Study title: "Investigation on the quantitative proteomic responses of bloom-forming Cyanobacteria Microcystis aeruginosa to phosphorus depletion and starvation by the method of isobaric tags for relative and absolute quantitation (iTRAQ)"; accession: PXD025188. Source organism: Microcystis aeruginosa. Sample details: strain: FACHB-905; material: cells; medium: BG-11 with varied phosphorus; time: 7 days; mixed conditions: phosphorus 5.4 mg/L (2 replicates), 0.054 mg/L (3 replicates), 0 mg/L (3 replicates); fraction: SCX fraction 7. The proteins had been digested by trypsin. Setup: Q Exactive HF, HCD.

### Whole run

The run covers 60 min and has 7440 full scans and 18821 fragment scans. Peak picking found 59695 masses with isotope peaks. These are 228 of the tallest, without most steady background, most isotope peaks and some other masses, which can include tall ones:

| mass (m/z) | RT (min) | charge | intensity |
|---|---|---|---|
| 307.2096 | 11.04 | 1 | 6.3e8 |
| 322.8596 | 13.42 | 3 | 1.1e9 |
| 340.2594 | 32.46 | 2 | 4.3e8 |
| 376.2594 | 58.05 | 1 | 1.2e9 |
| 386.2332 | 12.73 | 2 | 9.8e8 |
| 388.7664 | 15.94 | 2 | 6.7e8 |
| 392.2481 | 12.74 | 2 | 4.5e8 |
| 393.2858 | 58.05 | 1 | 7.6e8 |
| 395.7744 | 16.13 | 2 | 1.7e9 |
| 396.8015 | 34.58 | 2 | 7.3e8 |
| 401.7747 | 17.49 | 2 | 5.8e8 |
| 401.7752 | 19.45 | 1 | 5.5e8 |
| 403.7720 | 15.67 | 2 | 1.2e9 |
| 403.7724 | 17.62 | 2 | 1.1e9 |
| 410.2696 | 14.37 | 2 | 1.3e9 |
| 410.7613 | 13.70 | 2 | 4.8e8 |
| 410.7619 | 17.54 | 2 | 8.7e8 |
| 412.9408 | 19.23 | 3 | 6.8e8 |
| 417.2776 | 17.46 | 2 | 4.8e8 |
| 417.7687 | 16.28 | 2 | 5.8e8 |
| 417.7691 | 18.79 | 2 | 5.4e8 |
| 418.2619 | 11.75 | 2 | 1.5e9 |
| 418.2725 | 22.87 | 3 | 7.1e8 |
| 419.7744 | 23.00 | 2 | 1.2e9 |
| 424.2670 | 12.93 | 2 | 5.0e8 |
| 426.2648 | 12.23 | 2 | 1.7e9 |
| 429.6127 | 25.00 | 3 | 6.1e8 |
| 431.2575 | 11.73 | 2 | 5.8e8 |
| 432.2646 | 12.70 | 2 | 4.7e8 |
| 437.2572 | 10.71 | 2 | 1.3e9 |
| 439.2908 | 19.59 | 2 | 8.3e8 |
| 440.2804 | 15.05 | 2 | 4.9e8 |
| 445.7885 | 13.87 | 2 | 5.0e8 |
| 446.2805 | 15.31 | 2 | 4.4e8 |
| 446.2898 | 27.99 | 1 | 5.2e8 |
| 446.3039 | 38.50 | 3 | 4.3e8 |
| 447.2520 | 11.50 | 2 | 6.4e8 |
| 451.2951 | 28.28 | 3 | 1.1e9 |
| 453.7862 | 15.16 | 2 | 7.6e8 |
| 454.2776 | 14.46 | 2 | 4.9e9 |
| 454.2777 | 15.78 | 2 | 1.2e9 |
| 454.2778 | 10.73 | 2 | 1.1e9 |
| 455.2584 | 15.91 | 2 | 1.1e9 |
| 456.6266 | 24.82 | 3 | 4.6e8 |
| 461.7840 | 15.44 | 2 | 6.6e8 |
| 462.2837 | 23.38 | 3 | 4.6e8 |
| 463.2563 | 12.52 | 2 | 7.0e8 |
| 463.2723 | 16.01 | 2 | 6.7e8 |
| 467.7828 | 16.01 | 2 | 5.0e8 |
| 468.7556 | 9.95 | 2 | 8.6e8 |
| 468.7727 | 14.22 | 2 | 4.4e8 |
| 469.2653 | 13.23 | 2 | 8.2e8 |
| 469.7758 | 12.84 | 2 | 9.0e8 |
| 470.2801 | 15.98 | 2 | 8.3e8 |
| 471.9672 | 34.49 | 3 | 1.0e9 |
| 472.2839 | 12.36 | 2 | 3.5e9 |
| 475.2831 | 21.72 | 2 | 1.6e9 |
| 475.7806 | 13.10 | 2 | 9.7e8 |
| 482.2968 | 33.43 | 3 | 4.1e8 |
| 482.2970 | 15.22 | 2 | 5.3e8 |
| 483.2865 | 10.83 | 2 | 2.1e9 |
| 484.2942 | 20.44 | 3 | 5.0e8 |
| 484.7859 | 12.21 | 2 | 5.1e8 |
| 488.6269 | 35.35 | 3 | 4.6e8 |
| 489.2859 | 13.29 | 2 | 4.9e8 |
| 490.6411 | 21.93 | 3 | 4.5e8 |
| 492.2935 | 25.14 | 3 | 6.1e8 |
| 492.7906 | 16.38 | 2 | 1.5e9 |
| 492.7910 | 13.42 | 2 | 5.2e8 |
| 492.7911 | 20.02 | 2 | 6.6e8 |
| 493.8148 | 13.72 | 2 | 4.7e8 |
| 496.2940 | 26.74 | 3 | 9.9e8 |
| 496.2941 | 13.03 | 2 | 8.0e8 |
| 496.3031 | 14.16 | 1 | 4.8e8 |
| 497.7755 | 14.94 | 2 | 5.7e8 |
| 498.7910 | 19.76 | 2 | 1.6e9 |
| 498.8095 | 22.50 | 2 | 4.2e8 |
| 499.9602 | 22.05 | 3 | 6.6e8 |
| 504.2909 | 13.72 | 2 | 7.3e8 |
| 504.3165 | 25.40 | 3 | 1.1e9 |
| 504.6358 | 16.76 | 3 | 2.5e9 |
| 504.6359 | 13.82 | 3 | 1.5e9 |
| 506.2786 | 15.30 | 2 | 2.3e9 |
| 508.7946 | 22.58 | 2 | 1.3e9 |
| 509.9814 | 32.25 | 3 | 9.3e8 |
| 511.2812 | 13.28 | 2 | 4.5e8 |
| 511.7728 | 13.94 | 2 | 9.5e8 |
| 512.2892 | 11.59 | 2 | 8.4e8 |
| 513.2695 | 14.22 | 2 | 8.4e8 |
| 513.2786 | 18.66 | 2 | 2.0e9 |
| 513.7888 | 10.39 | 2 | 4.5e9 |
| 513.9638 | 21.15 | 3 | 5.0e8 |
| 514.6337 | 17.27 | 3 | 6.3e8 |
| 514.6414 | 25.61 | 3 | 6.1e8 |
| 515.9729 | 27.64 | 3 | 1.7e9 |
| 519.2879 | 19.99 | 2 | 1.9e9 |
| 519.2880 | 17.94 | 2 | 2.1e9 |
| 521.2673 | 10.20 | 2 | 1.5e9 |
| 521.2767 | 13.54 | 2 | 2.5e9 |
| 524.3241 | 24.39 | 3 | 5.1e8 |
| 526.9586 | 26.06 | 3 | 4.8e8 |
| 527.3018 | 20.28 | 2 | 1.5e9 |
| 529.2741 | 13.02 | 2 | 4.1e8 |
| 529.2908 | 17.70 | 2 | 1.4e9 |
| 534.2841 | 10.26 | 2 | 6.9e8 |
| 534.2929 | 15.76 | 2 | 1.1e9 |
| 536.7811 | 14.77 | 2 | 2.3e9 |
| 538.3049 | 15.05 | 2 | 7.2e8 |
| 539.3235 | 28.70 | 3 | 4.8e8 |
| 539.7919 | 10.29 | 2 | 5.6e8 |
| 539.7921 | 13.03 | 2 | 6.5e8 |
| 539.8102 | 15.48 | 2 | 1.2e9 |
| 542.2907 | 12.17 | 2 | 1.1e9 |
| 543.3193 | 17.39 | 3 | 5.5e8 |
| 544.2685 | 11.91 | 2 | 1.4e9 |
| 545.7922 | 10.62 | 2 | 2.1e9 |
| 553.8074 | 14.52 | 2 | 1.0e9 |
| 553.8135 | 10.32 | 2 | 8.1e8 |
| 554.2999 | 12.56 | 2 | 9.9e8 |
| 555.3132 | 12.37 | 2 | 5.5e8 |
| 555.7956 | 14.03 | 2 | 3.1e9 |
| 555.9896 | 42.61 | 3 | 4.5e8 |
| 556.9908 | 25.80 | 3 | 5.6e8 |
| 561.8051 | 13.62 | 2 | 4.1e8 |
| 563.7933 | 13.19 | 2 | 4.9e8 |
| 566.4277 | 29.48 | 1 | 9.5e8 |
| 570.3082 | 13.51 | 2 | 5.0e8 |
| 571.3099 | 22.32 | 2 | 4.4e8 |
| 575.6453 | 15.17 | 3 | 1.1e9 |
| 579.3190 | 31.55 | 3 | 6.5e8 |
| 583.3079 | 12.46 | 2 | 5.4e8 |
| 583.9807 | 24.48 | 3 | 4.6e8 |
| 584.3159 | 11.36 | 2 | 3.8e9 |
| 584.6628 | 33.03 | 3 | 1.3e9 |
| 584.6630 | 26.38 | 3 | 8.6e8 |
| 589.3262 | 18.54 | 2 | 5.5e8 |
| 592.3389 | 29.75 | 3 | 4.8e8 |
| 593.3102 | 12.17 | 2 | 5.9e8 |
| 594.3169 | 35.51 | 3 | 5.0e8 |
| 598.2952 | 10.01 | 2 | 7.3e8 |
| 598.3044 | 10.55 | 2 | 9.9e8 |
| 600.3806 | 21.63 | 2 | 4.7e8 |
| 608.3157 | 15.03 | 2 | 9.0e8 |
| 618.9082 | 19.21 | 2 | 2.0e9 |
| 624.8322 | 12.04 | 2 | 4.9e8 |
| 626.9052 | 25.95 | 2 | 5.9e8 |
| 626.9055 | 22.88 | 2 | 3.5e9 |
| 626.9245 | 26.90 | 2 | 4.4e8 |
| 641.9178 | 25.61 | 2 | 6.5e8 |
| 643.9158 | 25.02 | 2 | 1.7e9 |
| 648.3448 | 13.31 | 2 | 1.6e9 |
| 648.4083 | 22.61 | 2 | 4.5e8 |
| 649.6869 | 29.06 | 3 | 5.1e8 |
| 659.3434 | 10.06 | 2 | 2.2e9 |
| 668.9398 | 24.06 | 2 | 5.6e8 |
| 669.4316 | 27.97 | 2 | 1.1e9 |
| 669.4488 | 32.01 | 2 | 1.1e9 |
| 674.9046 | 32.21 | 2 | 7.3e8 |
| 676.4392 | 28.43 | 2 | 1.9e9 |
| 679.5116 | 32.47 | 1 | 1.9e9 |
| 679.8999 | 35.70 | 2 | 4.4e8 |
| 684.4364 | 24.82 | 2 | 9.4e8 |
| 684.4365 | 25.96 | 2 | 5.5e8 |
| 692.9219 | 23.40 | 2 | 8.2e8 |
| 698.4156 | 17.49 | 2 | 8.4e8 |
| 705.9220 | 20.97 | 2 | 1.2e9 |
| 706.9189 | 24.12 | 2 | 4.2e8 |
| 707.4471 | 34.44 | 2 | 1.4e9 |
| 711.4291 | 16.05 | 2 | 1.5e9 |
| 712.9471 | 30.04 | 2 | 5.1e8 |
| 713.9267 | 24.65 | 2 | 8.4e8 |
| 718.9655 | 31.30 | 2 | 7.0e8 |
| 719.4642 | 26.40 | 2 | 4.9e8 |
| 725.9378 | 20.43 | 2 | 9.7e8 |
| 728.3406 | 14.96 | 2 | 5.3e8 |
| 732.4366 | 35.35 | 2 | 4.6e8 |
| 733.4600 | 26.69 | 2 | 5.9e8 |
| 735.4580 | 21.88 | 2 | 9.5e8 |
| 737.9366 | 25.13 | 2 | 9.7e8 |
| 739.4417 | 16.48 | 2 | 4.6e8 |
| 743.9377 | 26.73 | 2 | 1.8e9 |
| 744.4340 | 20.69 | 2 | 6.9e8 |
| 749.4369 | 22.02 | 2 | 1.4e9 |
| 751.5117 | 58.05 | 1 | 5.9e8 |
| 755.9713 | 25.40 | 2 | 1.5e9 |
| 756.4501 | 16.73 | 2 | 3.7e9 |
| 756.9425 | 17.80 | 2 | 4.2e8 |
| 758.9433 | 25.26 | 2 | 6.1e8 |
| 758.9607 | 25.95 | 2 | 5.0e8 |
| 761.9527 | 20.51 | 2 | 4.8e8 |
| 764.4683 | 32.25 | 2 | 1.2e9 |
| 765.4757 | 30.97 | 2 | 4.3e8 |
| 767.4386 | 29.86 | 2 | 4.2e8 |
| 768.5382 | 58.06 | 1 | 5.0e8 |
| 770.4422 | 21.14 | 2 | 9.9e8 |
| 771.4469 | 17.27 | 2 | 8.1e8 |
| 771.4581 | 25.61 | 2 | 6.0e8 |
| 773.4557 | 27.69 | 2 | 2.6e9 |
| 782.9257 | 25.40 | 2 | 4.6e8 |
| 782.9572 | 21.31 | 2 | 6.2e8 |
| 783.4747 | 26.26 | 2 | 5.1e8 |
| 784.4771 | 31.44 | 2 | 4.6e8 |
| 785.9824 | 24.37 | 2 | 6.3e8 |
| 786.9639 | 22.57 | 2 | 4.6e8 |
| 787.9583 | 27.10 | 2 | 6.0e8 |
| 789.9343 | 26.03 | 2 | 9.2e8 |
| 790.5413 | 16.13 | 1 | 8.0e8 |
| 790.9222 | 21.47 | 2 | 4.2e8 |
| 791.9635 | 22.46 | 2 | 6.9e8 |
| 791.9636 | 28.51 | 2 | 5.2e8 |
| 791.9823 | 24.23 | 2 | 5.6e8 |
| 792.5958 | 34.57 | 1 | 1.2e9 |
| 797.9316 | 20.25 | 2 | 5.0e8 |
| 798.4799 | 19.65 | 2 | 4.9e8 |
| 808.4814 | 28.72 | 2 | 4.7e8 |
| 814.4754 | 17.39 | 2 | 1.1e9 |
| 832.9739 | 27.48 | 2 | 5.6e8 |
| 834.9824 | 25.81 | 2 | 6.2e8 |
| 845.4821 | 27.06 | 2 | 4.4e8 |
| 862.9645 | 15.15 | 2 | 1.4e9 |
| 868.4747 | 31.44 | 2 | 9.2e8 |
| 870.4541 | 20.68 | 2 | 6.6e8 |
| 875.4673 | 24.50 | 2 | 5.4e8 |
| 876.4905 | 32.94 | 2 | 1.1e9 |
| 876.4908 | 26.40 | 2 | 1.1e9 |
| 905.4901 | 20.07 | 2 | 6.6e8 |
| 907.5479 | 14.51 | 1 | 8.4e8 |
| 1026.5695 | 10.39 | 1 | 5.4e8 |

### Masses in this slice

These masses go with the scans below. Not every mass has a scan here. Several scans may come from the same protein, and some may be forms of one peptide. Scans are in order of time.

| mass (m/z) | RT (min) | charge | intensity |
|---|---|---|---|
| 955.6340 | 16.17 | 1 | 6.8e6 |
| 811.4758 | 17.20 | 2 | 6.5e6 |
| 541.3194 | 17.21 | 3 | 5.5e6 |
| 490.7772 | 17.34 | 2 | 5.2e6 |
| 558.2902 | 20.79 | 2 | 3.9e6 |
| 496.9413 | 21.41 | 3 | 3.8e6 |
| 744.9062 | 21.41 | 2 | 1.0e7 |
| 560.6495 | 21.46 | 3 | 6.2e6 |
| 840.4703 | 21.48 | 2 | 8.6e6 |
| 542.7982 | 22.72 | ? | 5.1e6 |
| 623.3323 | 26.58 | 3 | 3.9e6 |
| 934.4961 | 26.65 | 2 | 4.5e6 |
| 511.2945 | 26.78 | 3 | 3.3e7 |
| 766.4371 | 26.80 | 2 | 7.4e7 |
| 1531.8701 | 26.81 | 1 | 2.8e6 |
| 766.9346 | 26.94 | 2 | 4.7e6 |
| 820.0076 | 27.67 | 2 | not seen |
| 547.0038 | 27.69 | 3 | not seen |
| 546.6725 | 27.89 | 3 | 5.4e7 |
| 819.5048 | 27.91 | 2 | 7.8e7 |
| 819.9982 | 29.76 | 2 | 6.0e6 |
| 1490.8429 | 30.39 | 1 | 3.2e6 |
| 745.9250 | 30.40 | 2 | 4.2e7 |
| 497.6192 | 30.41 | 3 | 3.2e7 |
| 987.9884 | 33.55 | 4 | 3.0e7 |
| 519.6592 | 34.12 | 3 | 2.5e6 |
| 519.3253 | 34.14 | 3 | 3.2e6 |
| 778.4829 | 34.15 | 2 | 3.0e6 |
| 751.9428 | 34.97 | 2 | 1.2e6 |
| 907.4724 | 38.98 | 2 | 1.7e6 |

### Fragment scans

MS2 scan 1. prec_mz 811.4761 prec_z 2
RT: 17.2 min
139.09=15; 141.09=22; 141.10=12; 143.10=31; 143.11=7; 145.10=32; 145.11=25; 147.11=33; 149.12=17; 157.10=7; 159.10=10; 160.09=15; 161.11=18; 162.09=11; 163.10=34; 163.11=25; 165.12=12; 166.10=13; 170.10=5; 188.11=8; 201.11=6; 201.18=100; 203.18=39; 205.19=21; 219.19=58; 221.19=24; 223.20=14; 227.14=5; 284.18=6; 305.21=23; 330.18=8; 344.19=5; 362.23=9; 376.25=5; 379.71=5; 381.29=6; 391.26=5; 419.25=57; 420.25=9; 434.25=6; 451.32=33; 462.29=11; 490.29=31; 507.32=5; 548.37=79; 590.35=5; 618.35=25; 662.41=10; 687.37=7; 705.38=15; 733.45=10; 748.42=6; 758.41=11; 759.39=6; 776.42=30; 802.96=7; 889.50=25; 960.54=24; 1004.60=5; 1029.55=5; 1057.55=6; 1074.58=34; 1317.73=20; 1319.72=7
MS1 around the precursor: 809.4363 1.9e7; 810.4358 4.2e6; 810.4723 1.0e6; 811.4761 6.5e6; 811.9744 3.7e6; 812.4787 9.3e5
Match: [+304.2054]-NAQSALANPK[+304.2054]
Estimated confidence: 99%
Protein: Two-component sensor histidine kinase (MAE_39190, B0JQ17)
Explained peaks:
cleaved tag 305.21
a1 391.26
b1 419.25
y1 451.32
a2 462.29
b2 490.29
y2 548.37
a3 590.35
b3 618.35
y3 662.41
b4-H2O 687.37
b4 705.38
y4 733.45
a5 748.42
b5-H2O 758.41
b5-NH3 759.39
b5 776.42
precursor-NH3++ 802.96
b6 889.50
b7 960.54
y7 1004.60
b8-NH3 1057.55
b8 1074.58

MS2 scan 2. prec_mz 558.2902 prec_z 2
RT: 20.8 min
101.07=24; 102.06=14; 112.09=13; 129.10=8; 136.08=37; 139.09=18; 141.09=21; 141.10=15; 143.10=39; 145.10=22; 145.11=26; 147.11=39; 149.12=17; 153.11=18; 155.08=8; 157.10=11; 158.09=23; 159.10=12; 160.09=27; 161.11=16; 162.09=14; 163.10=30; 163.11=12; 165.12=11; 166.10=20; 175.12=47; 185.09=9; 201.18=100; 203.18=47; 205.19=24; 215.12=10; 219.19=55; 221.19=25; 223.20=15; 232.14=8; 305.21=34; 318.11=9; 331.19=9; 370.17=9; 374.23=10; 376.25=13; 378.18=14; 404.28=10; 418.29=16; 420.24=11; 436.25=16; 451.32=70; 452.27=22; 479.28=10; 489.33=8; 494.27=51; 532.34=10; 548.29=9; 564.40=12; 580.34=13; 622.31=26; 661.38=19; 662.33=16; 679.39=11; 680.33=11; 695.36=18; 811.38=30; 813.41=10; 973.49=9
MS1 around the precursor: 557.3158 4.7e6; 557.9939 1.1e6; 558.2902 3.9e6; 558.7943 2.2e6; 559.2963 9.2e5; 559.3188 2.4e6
Match: [+304.2054]-MADVYGR
Estimated confidence: 95%
Protein: Acetolactate synthase (ilvB, B0JPB2)
Explained peaks:
imm. R-NH3 112.09
imm. Y 136.08
y1-NH3 158.09
y1 175.12
y2-NH3 215.12
y2 232.14
cleaved tag 305.21
y3-NH3 378.18
b1 436.25
y4 494.27
b3 622.31
y6-H2O 662.33
y6 680.33

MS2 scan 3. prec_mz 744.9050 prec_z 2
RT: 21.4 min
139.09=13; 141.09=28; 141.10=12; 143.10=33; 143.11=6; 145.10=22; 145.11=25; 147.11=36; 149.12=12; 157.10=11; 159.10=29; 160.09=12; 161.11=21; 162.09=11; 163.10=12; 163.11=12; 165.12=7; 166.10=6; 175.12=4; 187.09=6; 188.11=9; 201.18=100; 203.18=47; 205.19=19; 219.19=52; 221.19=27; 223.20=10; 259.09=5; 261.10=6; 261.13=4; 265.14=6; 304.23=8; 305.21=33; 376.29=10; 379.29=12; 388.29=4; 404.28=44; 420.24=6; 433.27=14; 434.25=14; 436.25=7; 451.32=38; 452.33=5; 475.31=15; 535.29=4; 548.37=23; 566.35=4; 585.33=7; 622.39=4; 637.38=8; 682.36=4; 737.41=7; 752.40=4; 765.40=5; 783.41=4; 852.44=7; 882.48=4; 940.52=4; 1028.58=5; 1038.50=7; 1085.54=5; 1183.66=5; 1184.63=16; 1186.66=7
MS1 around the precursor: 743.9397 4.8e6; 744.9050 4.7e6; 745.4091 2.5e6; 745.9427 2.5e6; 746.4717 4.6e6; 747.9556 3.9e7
Match: [+304.2054]-VAFDDADK[+304.2054]
Estimated confidence: 99%
Protein: RNA-binding protein like (MAE_57600, B0JI20)
Explained peaks:
cleaved tag 305.21
a1 376.29
b1 404.28
y1 451.32
b2 475.31
y2 566.35
b3 622.39
y3 637.38
b4 737.41
y4 752.40
b5 852.44
b7 1038.50
y7 1085.54

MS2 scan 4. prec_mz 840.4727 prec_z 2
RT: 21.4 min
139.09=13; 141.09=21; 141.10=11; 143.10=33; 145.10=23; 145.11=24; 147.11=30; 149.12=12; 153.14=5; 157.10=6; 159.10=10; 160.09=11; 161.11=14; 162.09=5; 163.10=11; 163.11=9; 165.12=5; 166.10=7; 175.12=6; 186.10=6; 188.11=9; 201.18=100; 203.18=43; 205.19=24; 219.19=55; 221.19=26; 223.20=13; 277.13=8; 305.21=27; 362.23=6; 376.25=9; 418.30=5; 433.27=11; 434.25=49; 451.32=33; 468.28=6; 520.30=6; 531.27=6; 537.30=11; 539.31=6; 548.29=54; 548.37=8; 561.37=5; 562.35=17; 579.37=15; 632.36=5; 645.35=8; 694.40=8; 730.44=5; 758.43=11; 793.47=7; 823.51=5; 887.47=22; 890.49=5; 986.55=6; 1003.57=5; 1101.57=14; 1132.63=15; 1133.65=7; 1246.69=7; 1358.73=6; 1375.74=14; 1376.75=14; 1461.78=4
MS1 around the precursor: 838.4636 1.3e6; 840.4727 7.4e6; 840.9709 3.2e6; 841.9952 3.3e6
Match: [+304.2054]-ENPLQ[+0.9840]VDQK[+304.2054]
Estimated confidence: 99%
Protein: Two-component sensor histidine kinase (MAE_39190, B0JQ17)
Explained peaks:
cleaved tag 305.21
b1 434.25
y1 451.32
a2 520.30
b2-NH3 531.27
b2 548.29
y2-NH3 562.35
y2 579.37
b3 645.35
y3 694.40
b4 758.43
y4 793.47
b5 887.47
b7 1101.57
y7 1132.63
y8 1246.69

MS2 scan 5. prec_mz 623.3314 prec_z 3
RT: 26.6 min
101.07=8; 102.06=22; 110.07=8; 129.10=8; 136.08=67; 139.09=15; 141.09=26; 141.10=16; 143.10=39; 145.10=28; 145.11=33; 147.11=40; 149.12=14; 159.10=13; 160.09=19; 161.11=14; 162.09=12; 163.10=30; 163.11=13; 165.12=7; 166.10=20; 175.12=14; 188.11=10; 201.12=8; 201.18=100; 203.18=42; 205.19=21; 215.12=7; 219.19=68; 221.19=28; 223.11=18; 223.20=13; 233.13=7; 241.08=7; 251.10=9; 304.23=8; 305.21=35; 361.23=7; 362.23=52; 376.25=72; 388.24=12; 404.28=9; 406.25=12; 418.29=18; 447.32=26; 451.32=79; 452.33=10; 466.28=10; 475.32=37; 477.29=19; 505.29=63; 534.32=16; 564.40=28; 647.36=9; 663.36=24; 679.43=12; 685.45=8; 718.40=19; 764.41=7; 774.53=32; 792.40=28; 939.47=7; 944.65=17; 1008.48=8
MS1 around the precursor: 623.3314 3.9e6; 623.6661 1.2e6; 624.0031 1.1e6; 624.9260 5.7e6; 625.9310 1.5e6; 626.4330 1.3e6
Match: [+304.2054]-TQEEFSYDLK[+304.2054]
Estimated confidence: 99%
Protein: Polysaccharide export ABC-transporter ATP-binding subunit (MAE_42490, B0JSB3)
Explained peaks:
imm. Q 101.07
imm. E 102.06
imm. Y 136.08
cleaved tag 305.21
b1 406.25
y1 451.32
b2 534.32
y2 564.40
b3 663.36
y3 679.43
a4 764.41
b4 792.40
b5 939.47
b6-H2O 1008.48

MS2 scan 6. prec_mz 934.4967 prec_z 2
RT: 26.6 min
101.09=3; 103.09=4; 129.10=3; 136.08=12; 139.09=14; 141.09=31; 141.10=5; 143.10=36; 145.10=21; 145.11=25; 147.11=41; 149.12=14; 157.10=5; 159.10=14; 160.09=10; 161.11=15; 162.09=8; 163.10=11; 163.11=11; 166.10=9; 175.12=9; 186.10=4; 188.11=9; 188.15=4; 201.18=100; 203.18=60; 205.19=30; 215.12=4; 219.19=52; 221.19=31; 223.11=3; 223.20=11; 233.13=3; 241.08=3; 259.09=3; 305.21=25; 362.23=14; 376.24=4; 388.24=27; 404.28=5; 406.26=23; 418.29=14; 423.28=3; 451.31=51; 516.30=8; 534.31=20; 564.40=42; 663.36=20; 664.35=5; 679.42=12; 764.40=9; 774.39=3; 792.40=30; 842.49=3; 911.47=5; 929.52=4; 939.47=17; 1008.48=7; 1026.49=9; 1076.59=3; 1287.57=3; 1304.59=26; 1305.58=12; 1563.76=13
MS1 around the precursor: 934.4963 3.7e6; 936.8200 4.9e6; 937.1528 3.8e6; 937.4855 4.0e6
The same neutral mass as scan 5, in a different charge state and at about the same time. Shared peaks include scan 5's b1, b2, b3, b4, b5, y1, y2 and y3.
Match: [+304.2054]-TQEEFSYDLK[+304.2054]
Estimated confidence: 99%
Protein: Polysaccharide export ABC-transporter ATP-binding subunit (MAE_42490, B0JSB3)
Explained peaks:
imm. Y 136.08
cleaved tag 305.21
b1 406.26
y1 451.31
b2-H2O 516.30
b2 534.31
y2 564.40
b3 663.36
y3 679.42
a4 764.40
b4-H2O 774.39
b4 792.40
y4 842.49
a5 911.47
y5 929.52
b5 939.47
b6-H2O 1008.48
b6 1026.49
y6 1076.59
b8-NH3 1287.57
b8 1304.59

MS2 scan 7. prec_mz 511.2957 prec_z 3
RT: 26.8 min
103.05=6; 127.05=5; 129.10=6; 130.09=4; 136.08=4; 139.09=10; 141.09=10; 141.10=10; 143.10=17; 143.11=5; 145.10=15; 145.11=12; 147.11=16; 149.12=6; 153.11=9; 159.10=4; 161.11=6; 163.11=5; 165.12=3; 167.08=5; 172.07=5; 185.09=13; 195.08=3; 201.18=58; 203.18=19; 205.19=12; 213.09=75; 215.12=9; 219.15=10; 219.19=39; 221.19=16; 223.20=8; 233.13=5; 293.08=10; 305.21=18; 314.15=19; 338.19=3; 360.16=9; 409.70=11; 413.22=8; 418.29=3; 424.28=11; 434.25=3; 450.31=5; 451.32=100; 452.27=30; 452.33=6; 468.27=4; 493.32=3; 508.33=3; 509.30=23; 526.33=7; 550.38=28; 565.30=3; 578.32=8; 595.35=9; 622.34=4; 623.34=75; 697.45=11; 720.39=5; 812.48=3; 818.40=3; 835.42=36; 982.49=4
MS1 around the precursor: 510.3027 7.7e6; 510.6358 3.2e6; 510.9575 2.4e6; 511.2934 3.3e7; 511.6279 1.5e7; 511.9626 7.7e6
Match: [+304.2054]-FGNPDFVK[+304.2054]
Estimated confidence: 99%
Protein: Acetolactate synthase (ilvB, B0JPB2)
Explained peaks:
cleaved tag 305.21
int. PDF 360.16
a1 424.28
y1 451.32
b2 509.30
y2 550.38
a3 595.35
b3 623.34
y3 697.45
b4 720.39
y4 812.48
b5-NH3 818.40
b5 835.42
b6 982.49

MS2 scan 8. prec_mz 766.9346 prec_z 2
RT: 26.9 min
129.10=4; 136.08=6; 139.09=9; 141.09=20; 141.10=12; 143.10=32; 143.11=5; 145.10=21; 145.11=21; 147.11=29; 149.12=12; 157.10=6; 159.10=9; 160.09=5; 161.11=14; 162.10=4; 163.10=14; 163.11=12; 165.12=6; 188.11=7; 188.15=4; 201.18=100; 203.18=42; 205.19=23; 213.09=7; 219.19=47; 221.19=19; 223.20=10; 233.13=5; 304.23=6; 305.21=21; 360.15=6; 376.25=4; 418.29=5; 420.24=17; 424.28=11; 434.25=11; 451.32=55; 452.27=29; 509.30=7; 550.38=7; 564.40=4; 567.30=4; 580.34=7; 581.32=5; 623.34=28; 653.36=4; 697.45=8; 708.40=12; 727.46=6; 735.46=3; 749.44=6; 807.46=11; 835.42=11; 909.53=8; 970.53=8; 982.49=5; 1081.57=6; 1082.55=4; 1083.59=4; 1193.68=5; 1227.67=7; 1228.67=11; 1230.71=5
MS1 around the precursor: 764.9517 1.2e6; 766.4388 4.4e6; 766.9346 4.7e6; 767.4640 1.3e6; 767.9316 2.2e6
Match: [+304.2054]-FGNPDFVK[+304.2054] at M+1
Estimated confidence: 99%
Protein: Acetolactate synthase (ilvB, B0JPB2)
Explained peaks:
cleaved tag 305.21
int. PDF 360.15
a1 424.28
y1 451.32
b1 452.27
b2 509.30
y2 550.38
b3 623.34
y3 697.45
b5 835.42
y5 909.53
b6 982.49
b7 1081.57

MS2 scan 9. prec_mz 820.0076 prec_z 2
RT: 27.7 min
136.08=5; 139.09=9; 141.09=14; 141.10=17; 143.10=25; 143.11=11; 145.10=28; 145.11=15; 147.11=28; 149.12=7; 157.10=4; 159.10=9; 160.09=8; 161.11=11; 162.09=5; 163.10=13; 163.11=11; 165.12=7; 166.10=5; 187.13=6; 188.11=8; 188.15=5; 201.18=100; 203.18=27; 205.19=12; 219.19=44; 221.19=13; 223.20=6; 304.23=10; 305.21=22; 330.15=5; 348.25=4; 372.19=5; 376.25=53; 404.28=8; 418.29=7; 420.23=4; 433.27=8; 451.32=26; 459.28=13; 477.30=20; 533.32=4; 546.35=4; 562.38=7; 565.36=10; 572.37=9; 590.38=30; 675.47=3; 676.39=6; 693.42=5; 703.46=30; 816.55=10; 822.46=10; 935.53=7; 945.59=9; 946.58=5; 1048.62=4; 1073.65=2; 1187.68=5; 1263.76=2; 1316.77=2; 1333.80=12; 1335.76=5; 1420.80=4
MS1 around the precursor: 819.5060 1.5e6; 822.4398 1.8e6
Match: [+304.2054]-ATLLLEQNK[+304.2054] at M+1
Estimated confidence: 99%
Protein: Large ribosomal subunit protein uL23 (rplW, B0JI01)
Explained peaks:
cleaved tag 305.21
a1 348.25
b1 376.25
y1 451.32
b2-H2O 459.28
b2 477.30
a3 562.38
y2 565.36
b3-H2O 572.37
b3 590.38
y3-NH3 676.39
y3 693.42
b4 703.46
b5 816.55
y4 822.46
y5 935.53
b6 945.59
y6 1048.62
b7 1073.65
b8 1187.68

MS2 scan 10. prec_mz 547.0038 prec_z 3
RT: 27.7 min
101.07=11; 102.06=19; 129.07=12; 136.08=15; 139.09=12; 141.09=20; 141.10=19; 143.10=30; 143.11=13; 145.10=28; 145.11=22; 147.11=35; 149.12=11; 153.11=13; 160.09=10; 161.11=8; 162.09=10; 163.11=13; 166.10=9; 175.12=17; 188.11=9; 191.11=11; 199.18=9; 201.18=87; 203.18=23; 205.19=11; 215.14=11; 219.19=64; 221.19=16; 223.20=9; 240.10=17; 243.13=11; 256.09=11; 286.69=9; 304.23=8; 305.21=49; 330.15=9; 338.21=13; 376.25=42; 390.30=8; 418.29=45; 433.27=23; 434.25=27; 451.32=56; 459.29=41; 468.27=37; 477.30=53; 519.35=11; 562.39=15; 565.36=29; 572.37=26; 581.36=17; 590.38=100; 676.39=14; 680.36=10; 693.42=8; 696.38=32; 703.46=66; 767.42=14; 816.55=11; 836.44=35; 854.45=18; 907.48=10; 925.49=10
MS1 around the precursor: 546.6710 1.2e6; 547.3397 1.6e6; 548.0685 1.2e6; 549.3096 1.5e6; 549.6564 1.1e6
Match: [+304.2054]-ATLLLEQNK[+304.2054] at M+1
Estimated confidence: 99%
Protein: Large ribosomal subunit protein uL23 (rplW, B0JI01)
Explained peaks:
imm. Q 101.07
imm. E 102.06
cleaved tag 305.21
b1 376.25
y1 451.32
b2-H2O 459.29
y5++ 468.27
b2 477.30
a3 562.39
y2 565.36
b3-H2O 572.37
y7++ 581.36
b3 590.38
y3-NH3 676.39
y3 693.42
b4 703.46
b5 816.55

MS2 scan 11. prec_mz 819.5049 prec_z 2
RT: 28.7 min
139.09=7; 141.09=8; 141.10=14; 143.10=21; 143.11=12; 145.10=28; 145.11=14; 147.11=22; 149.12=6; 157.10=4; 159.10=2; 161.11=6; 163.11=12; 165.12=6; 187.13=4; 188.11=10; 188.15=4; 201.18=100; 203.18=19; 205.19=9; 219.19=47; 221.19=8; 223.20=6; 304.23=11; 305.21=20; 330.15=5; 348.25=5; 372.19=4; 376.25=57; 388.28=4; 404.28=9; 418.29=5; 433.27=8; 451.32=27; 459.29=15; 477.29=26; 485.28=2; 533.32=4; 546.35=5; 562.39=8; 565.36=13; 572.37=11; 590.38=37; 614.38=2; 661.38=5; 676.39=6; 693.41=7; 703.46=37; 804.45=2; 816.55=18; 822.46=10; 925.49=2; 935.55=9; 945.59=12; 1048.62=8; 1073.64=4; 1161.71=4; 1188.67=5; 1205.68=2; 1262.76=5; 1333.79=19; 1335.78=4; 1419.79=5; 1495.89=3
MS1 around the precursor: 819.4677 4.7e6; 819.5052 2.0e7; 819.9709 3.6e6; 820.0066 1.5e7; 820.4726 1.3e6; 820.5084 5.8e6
Match: [+304.2054]-ATLLLEQNK[+304.2054]
Estimated confidence: 99%
Protein: Large ribosomal subunit protein uL23 (rplW, B0JI01)
Explained peaks:
cleaved tag 305.21
a1 348.25
b1 376.25
y1 451.32
b2-H2O 459.29
b2 477.29
a3 562.39
y2 565.36
b3-H2O 572.37
b3 590.38
y3-NH3 676.39
y3 693.41
b4 703.46
y4-H2O 804.45
b5 816.55
y4 822.46
y5 935.55
b6 945.59
y6 1048.62
b7 1073.64
y7 1161.71
y8 1262.76

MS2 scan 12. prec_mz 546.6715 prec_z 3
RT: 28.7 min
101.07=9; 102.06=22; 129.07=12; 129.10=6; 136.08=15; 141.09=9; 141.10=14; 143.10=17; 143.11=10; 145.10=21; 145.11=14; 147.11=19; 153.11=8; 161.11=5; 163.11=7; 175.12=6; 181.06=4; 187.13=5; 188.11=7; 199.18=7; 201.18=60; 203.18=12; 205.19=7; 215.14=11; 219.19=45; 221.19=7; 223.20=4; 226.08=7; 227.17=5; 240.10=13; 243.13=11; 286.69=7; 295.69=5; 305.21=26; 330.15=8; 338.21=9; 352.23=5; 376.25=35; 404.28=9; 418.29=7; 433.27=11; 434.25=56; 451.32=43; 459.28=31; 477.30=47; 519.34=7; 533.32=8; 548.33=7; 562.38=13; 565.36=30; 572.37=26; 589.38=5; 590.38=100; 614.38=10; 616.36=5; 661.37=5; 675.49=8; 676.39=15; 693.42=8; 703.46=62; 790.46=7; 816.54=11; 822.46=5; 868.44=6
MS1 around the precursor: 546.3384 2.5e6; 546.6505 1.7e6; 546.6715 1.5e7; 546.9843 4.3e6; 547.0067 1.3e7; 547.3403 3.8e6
The same neutral mass as scan 11, in a different charge state and at about the same time. Shared peaks include scan 11's b2, b3, b4, b5, y1, y2, y3 and y4.
Match: [+304.2054]-ATLLLEQNK[+304.2054]
Estimated confidence: 99%
Protein: Large ribosomal subunit protein uL23 (rplW, B0JI01)
Explained peaks:
imm. Q 101.07
imm. E 102.06
int. LL-CO 199.18
int. TL 215.14
int. LL 227.17
int. LE 243.13
cleaved tag 305.21
b1 376.25
y1 451.32
b2-H2O 459.28
b2 477.30
a3 562.38
y2 565.36
b3-H2O 572.37
b3 590.38
y3-NH3 676.39
y3 693.42
b4 703.46
b5 816.54
y4 822.46

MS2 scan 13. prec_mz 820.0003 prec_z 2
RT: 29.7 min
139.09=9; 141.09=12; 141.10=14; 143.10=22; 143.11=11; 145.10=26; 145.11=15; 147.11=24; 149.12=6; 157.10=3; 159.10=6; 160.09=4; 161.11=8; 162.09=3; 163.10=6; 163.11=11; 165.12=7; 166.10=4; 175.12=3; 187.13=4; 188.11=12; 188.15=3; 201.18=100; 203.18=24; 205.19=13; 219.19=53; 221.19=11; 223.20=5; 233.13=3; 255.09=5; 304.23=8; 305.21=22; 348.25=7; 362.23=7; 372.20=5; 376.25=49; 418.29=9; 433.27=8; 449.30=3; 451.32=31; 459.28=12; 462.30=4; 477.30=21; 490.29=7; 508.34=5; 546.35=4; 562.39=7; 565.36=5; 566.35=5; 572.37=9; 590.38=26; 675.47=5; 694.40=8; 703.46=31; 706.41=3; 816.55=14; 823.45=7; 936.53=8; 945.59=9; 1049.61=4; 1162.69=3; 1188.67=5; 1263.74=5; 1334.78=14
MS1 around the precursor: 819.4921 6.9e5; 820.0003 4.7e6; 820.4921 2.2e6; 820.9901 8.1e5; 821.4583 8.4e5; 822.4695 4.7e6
Compared with scan 11, this peptide measures about 0.99 Da heavier. Recurring here: scan 11's b1, b2, b3, b4, b5, b6, y1 and y2. Shifted by that mass: that scan's y3 to 694.40, y4 to 823.45, y5 to 936.53, y6 to 1049.61, y7 to 1162.69.
Match: [+304.2054]-ATLLLEQ[+0.9840]NK[+304.2054]
Estimated confidence: 65%
Could also be: [+304.2054]-ATLLLEQN[+0.9840]K[+304.2054], probability 35%
The peaks do not settle the modification site.
Protein: Large ribosomal subunit protein uL23 (rplW, B0JI01)
Explained peaks for the first candidate:
cleaved tag 305.21
a1 348.25
b1 376.25
a2 449.30
y1 451.32
b2-H2O 459.28
b2 477.30
a3 562.39
y2 565.36
b3-H2O 572.37
b3 590.38
a4 675.47
y3 694.40
b4 703.46
b5 816.55
y4 823.45
y5 936.53
b6 945.59
y6 1049.61
y7 1162.69
b8 1188.67
y8 1263.74

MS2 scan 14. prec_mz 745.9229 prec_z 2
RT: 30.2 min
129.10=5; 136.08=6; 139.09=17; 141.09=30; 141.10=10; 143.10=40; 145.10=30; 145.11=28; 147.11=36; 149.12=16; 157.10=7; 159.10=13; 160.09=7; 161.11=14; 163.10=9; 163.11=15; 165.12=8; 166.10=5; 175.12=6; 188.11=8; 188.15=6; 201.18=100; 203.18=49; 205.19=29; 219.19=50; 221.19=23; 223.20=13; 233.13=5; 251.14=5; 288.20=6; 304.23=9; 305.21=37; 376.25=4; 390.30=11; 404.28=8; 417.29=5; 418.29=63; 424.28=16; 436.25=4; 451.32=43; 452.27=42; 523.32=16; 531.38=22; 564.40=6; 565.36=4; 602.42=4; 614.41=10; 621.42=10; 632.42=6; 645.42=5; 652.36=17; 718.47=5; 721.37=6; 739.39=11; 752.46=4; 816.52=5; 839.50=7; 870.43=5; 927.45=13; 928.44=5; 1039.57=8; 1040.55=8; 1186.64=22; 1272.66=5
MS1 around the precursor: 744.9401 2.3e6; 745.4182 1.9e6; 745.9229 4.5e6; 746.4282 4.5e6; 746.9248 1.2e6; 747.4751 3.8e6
Match: [+304.2054]-FAESMGLK[+304.2054]
Estimated confidence: 99%
Protein: Acetolactate synthase (ilvB, B0JPB2)
Explained peaks:
cleaved tag 305.21
a1 424.28
y1 451.32
b1 452.27
b2 523.32
y2 564.40
y3 621.42
b3 652.36
b4-H2O 721.37
b4 739.39
y4 752.46
y5 839.50
b5 870.43
b6 927.45
y7 1039.57
b7 1040.55

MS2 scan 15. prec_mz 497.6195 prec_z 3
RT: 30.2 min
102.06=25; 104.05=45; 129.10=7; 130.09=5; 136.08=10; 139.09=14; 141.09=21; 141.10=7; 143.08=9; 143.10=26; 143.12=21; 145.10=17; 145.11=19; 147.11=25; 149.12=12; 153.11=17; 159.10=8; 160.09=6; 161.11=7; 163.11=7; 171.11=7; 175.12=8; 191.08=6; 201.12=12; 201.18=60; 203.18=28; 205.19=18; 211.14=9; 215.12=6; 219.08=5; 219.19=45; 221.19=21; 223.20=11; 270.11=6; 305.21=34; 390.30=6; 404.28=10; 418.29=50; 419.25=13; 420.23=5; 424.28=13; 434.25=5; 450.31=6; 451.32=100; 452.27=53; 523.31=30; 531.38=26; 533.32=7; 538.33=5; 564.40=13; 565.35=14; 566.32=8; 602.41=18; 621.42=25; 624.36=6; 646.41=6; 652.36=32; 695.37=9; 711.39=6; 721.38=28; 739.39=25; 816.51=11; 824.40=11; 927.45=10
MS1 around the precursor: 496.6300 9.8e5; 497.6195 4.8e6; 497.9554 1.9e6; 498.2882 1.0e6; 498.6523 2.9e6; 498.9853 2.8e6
The same neutral mass as scan 14, in a different charge state and at about the same time. The peaks in common include scan 14's b2, b3, b4, b6, y1, y2 and y3.
Match: [+304.2054]-FAESMGLK[+304.2054]
Estimated confidence: 99%
Protein: Acetolactate synthase (ilvB, B0JPB2)
Explained peaks:
imm. E 102.06
imm. M 104.05
cleaved tag 305.21
a1 424.28
y1 451.32
b2 523.31
y2 564.40
y3 621.42
a3 624.36
b3 652.36
a4 711.39
b4-H2O 721.38
b4 739.39
b6 927.45

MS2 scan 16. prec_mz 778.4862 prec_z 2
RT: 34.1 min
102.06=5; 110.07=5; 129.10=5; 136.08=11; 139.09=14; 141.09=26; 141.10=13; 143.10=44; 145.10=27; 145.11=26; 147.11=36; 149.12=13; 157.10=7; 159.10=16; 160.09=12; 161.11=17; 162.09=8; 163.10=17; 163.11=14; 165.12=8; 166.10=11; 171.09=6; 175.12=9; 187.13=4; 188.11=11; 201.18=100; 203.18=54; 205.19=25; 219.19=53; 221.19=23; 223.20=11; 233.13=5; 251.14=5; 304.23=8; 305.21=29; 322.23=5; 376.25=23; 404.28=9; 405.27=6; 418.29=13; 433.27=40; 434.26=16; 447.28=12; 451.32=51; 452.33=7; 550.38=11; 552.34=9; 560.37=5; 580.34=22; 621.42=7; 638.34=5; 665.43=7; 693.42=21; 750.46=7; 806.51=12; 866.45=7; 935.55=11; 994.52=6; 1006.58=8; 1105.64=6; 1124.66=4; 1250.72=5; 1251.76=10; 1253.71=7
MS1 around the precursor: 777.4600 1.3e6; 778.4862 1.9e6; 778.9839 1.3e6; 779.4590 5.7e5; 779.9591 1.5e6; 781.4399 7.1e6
Match: [+304.2054]-QFLIEAVK[+304.2054]
Estimated confidence: 99%
Protein: Arylsulfatase like (MAE_60180, B0JJY6)
Explained peaks:
imm. E 102.06
cleaved tag 305.21
a1 405.27
b1 433.27
y1 451.32
y2 550.38
a2 552.34
b2 580.34
y3 621.42
a3 665.43
b3 693.42
y4 750.46
b4 806.51
b5 935.55
b6 1006.58
b7 1105.64

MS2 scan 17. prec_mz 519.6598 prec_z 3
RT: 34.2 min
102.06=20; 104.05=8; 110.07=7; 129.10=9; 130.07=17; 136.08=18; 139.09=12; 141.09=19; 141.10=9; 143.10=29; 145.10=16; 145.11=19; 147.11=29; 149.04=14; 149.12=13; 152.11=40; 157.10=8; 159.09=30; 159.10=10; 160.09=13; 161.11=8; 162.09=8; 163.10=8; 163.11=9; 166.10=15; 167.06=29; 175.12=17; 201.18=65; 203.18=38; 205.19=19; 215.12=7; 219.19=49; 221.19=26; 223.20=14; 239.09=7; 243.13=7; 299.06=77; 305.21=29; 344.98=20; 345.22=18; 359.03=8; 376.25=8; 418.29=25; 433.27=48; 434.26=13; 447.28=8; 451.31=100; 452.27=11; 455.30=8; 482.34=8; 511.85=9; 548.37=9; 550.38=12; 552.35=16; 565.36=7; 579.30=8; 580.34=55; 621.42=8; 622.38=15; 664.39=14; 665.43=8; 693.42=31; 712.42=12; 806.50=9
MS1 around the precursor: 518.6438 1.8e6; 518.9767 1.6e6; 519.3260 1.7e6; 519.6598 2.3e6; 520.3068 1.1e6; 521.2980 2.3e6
Match: [+304.2054]-QFLIEAVK[+304.2054] at M+1
Estimated confidence: 99%
Protein: Arylsulfatase like (MAE_60180, B0JJY6)
Explained peaks:
imm. E 102.06
cleaved tag 305.21
b1 433.27
y1 451.31
y2 550.38
b2 580.34
y3 621.42
a3 665.43
b3 693.42
b4 806.50

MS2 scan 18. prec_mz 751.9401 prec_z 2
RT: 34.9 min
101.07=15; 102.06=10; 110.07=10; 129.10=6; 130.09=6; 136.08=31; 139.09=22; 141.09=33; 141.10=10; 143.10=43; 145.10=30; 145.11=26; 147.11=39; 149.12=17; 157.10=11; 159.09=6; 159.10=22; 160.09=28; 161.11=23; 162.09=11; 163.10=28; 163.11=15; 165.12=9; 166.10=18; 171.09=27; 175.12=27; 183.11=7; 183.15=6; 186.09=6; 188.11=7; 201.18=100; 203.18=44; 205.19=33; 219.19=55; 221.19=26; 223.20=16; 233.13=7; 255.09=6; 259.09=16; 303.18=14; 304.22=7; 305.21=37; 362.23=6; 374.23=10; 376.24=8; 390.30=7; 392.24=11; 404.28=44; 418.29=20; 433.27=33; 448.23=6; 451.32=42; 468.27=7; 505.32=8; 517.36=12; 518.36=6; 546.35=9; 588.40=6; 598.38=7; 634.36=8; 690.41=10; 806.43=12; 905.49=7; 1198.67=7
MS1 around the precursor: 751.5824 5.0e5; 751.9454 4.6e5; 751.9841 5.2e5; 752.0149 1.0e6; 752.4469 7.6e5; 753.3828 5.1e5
Match: [+304.2054]-QLMEVFK[+304.2054]
Estimated confidence: 70%
Could also be: something else, probability 30%
Protein: Antithrombin-III (SERPINC1, P41361, Bos taurus), a common contaminant, if the peptide is right
Explained peaks:
imm. Q 101.07
imm. E 102.06
cleaved tag 305.21
b1 433.27
y1 451.32
a2 518.36
b2 546.35
y2 598.38
b4 806.43
b5 905.49

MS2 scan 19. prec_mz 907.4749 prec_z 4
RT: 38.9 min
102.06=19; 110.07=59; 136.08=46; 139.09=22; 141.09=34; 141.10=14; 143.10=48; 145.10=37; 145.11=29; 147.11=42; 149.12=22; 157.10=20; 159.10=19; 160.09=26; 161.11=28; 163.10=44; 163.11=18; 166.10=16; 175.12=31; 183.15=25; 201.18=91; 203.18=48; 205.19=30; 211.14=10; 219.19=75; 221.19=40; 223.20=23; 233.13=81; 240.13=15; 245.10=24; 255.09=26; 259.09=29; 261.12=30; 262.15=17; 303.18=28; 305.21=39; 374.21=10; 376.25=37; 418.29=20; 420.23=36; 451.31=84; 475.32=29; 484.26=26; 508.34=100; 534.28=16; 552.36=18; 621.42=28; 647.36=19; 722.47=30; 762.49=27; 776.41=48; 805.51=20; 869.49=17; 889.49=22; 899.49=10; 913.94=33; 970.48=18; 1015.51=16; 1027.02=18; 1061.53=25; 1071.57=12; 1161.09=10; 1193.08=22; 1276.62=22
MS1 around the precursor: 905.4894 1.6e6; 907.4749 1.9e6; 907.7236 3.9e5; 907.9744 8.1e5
Match: no peptide assigned

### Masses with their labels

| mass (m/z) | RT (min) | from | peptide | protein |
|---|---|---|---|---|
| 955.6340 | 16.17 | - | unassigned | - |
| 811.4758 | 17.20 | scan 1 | [+304.2054]-NAQSALANPK[+304.2054] | Two-component sensor histidine kinase (B0JQ17) |
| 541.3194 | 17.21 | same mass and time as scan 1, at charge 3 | [+304.2054]-NAQSALANPK[+304.2054] | Two-component sensor histidine kinase (B0JQ17) |
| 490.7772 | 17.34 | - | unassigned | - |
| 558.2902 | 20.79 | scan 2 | [+304.2054]-MADVYGR | ilvB |
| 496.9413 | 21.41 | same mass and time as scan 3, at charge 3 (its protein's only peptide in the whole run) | [+304.2054]-VAFDDADK[+304.2054] | RNA-binding protein like (B0JI20) (rests on one peptide) |
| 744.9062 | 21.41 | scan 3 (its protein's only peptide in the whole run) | [+304.2054]-VAFDDADK[+304.2054] | RNA-binding protein like (B0JI20) (rests on one peptide) |
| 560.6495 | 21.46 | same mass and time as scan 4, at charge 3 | [+304.2054]-ENPLQ[+0.9840]VDQK[+304.2054] | Two-component sensor histidine kinase (B0JQ17) |
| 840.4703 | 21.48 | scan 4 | [+304.2054]-ENPLQ[+0.9840]VDQK[+304.2054] | Two-component sensor histidine kinase (B0JQ17) |
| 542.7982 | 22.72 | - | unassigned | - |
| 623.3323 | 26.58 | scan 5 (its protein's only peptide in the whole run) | [+304.2054]-TQEEFSYDLK[+304.2054] | Polysaccharide export ABC-transporter ATP-binding subunit (B0JSB3) (rests on one peptide) |
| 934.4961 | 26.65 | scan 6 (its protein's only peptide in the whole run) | [+304.2054]-TQEEFSYDLK[+304.2054] | Polysaccharide export ABC-transporter ATP-binding subunit (B0JSB3) (rests on one peptide) |
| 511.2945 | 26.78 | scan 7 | [+304.2054]-FGNPDFVK[+304.2054] | ilvB |
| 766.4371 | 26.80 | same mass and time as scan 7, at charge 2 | [+304.2054]-FGNPDFVK[+304.2054] | ilvB |
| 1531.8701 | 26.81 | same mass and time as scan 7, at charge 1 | [+304.2054]-FGNPDFVK[+304.2054] | ilvB |
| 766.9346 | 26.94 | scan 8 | [+304.2054]-FGNPDFVK[+304.2054] at M+1 | ilvB |
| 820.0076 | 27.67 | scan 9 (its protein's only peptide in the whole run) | [+304.2054]-ATLLLEQNK[+304.2054] at M+1 | rplW (rests on one peptide) |
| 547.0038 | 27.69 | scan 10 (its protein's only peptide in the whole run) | [+304.2054]-ATLLLEQNK[+304.2054] at M+1 | rplW (rests on one peptide) |
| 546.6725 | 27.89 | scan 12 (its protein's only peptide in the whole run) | [+304.2054]-ATLLLEQNK[+304.2054] | rplW (rests on one peptide) |
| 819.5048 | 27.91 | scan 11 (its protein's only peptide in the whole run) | [+304.2054]-ATLLLEQNK[+304.2054] | rplW (rests on one peptide) |
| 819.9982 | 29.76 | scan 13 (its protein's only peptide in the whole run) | [+304.2054]-ATLLLEQ[+0.9840]NK[+304.2054] (site uncertain) | rplW (rests on one peptide) |
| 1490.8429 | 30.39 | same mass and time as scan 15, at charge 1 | [+304.2054]-FAESMGLK[+304.2054] | ilvB |
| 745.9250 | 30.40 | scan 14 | [+304.2054]-FAESMGLK[+304.2054] | ilvB |
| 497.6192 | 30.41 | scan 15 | [+304.2054]-FAESMGLK[+304.2054] | ilvB |
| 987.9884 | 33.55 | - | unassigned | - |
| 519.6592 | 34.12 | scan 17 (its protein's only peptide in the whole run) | [+304.2054]-QFLIEAVK[+304.2054] at M+1 | Arylsulfatase like (B0JJY6) (rests on one peptide) |
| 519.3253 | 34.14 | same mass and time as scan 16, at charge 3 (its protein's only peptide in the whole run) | [+304.2054]-QFLIEAVK[+304.2054] | Arylsulfatase like (B0JJY6) (rests on one peptide) |
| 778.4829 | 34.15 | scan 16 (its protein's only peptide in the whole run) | [+304.2054]-QFLIEAVK[+304.2054] | Arylsulfatase like (B0JJY6) (rests on one peptide) |
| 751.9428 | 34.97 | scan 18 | [+304.2054]-QLMEVFK[+304.2054] (uncertain) | SERPINC1 of Bos taurus, a contaminant, if the peptide is right |
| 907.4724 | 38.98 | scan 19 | unassigned | - |

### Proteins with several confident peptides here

- Scans 1 and 4: 2 peptides of Two-component sensor histidine kinase (MAE_39190, B0JQ17). These scans cover residues 86-94 and 211-220 of its 299 residues.
- Scans 2, 7, 8, 14 and 15: 3 peptides of Acetolactate synthase (ilvB, B0JPB2). These scans cover residues 56-62 and 484-499 of its 550 residues.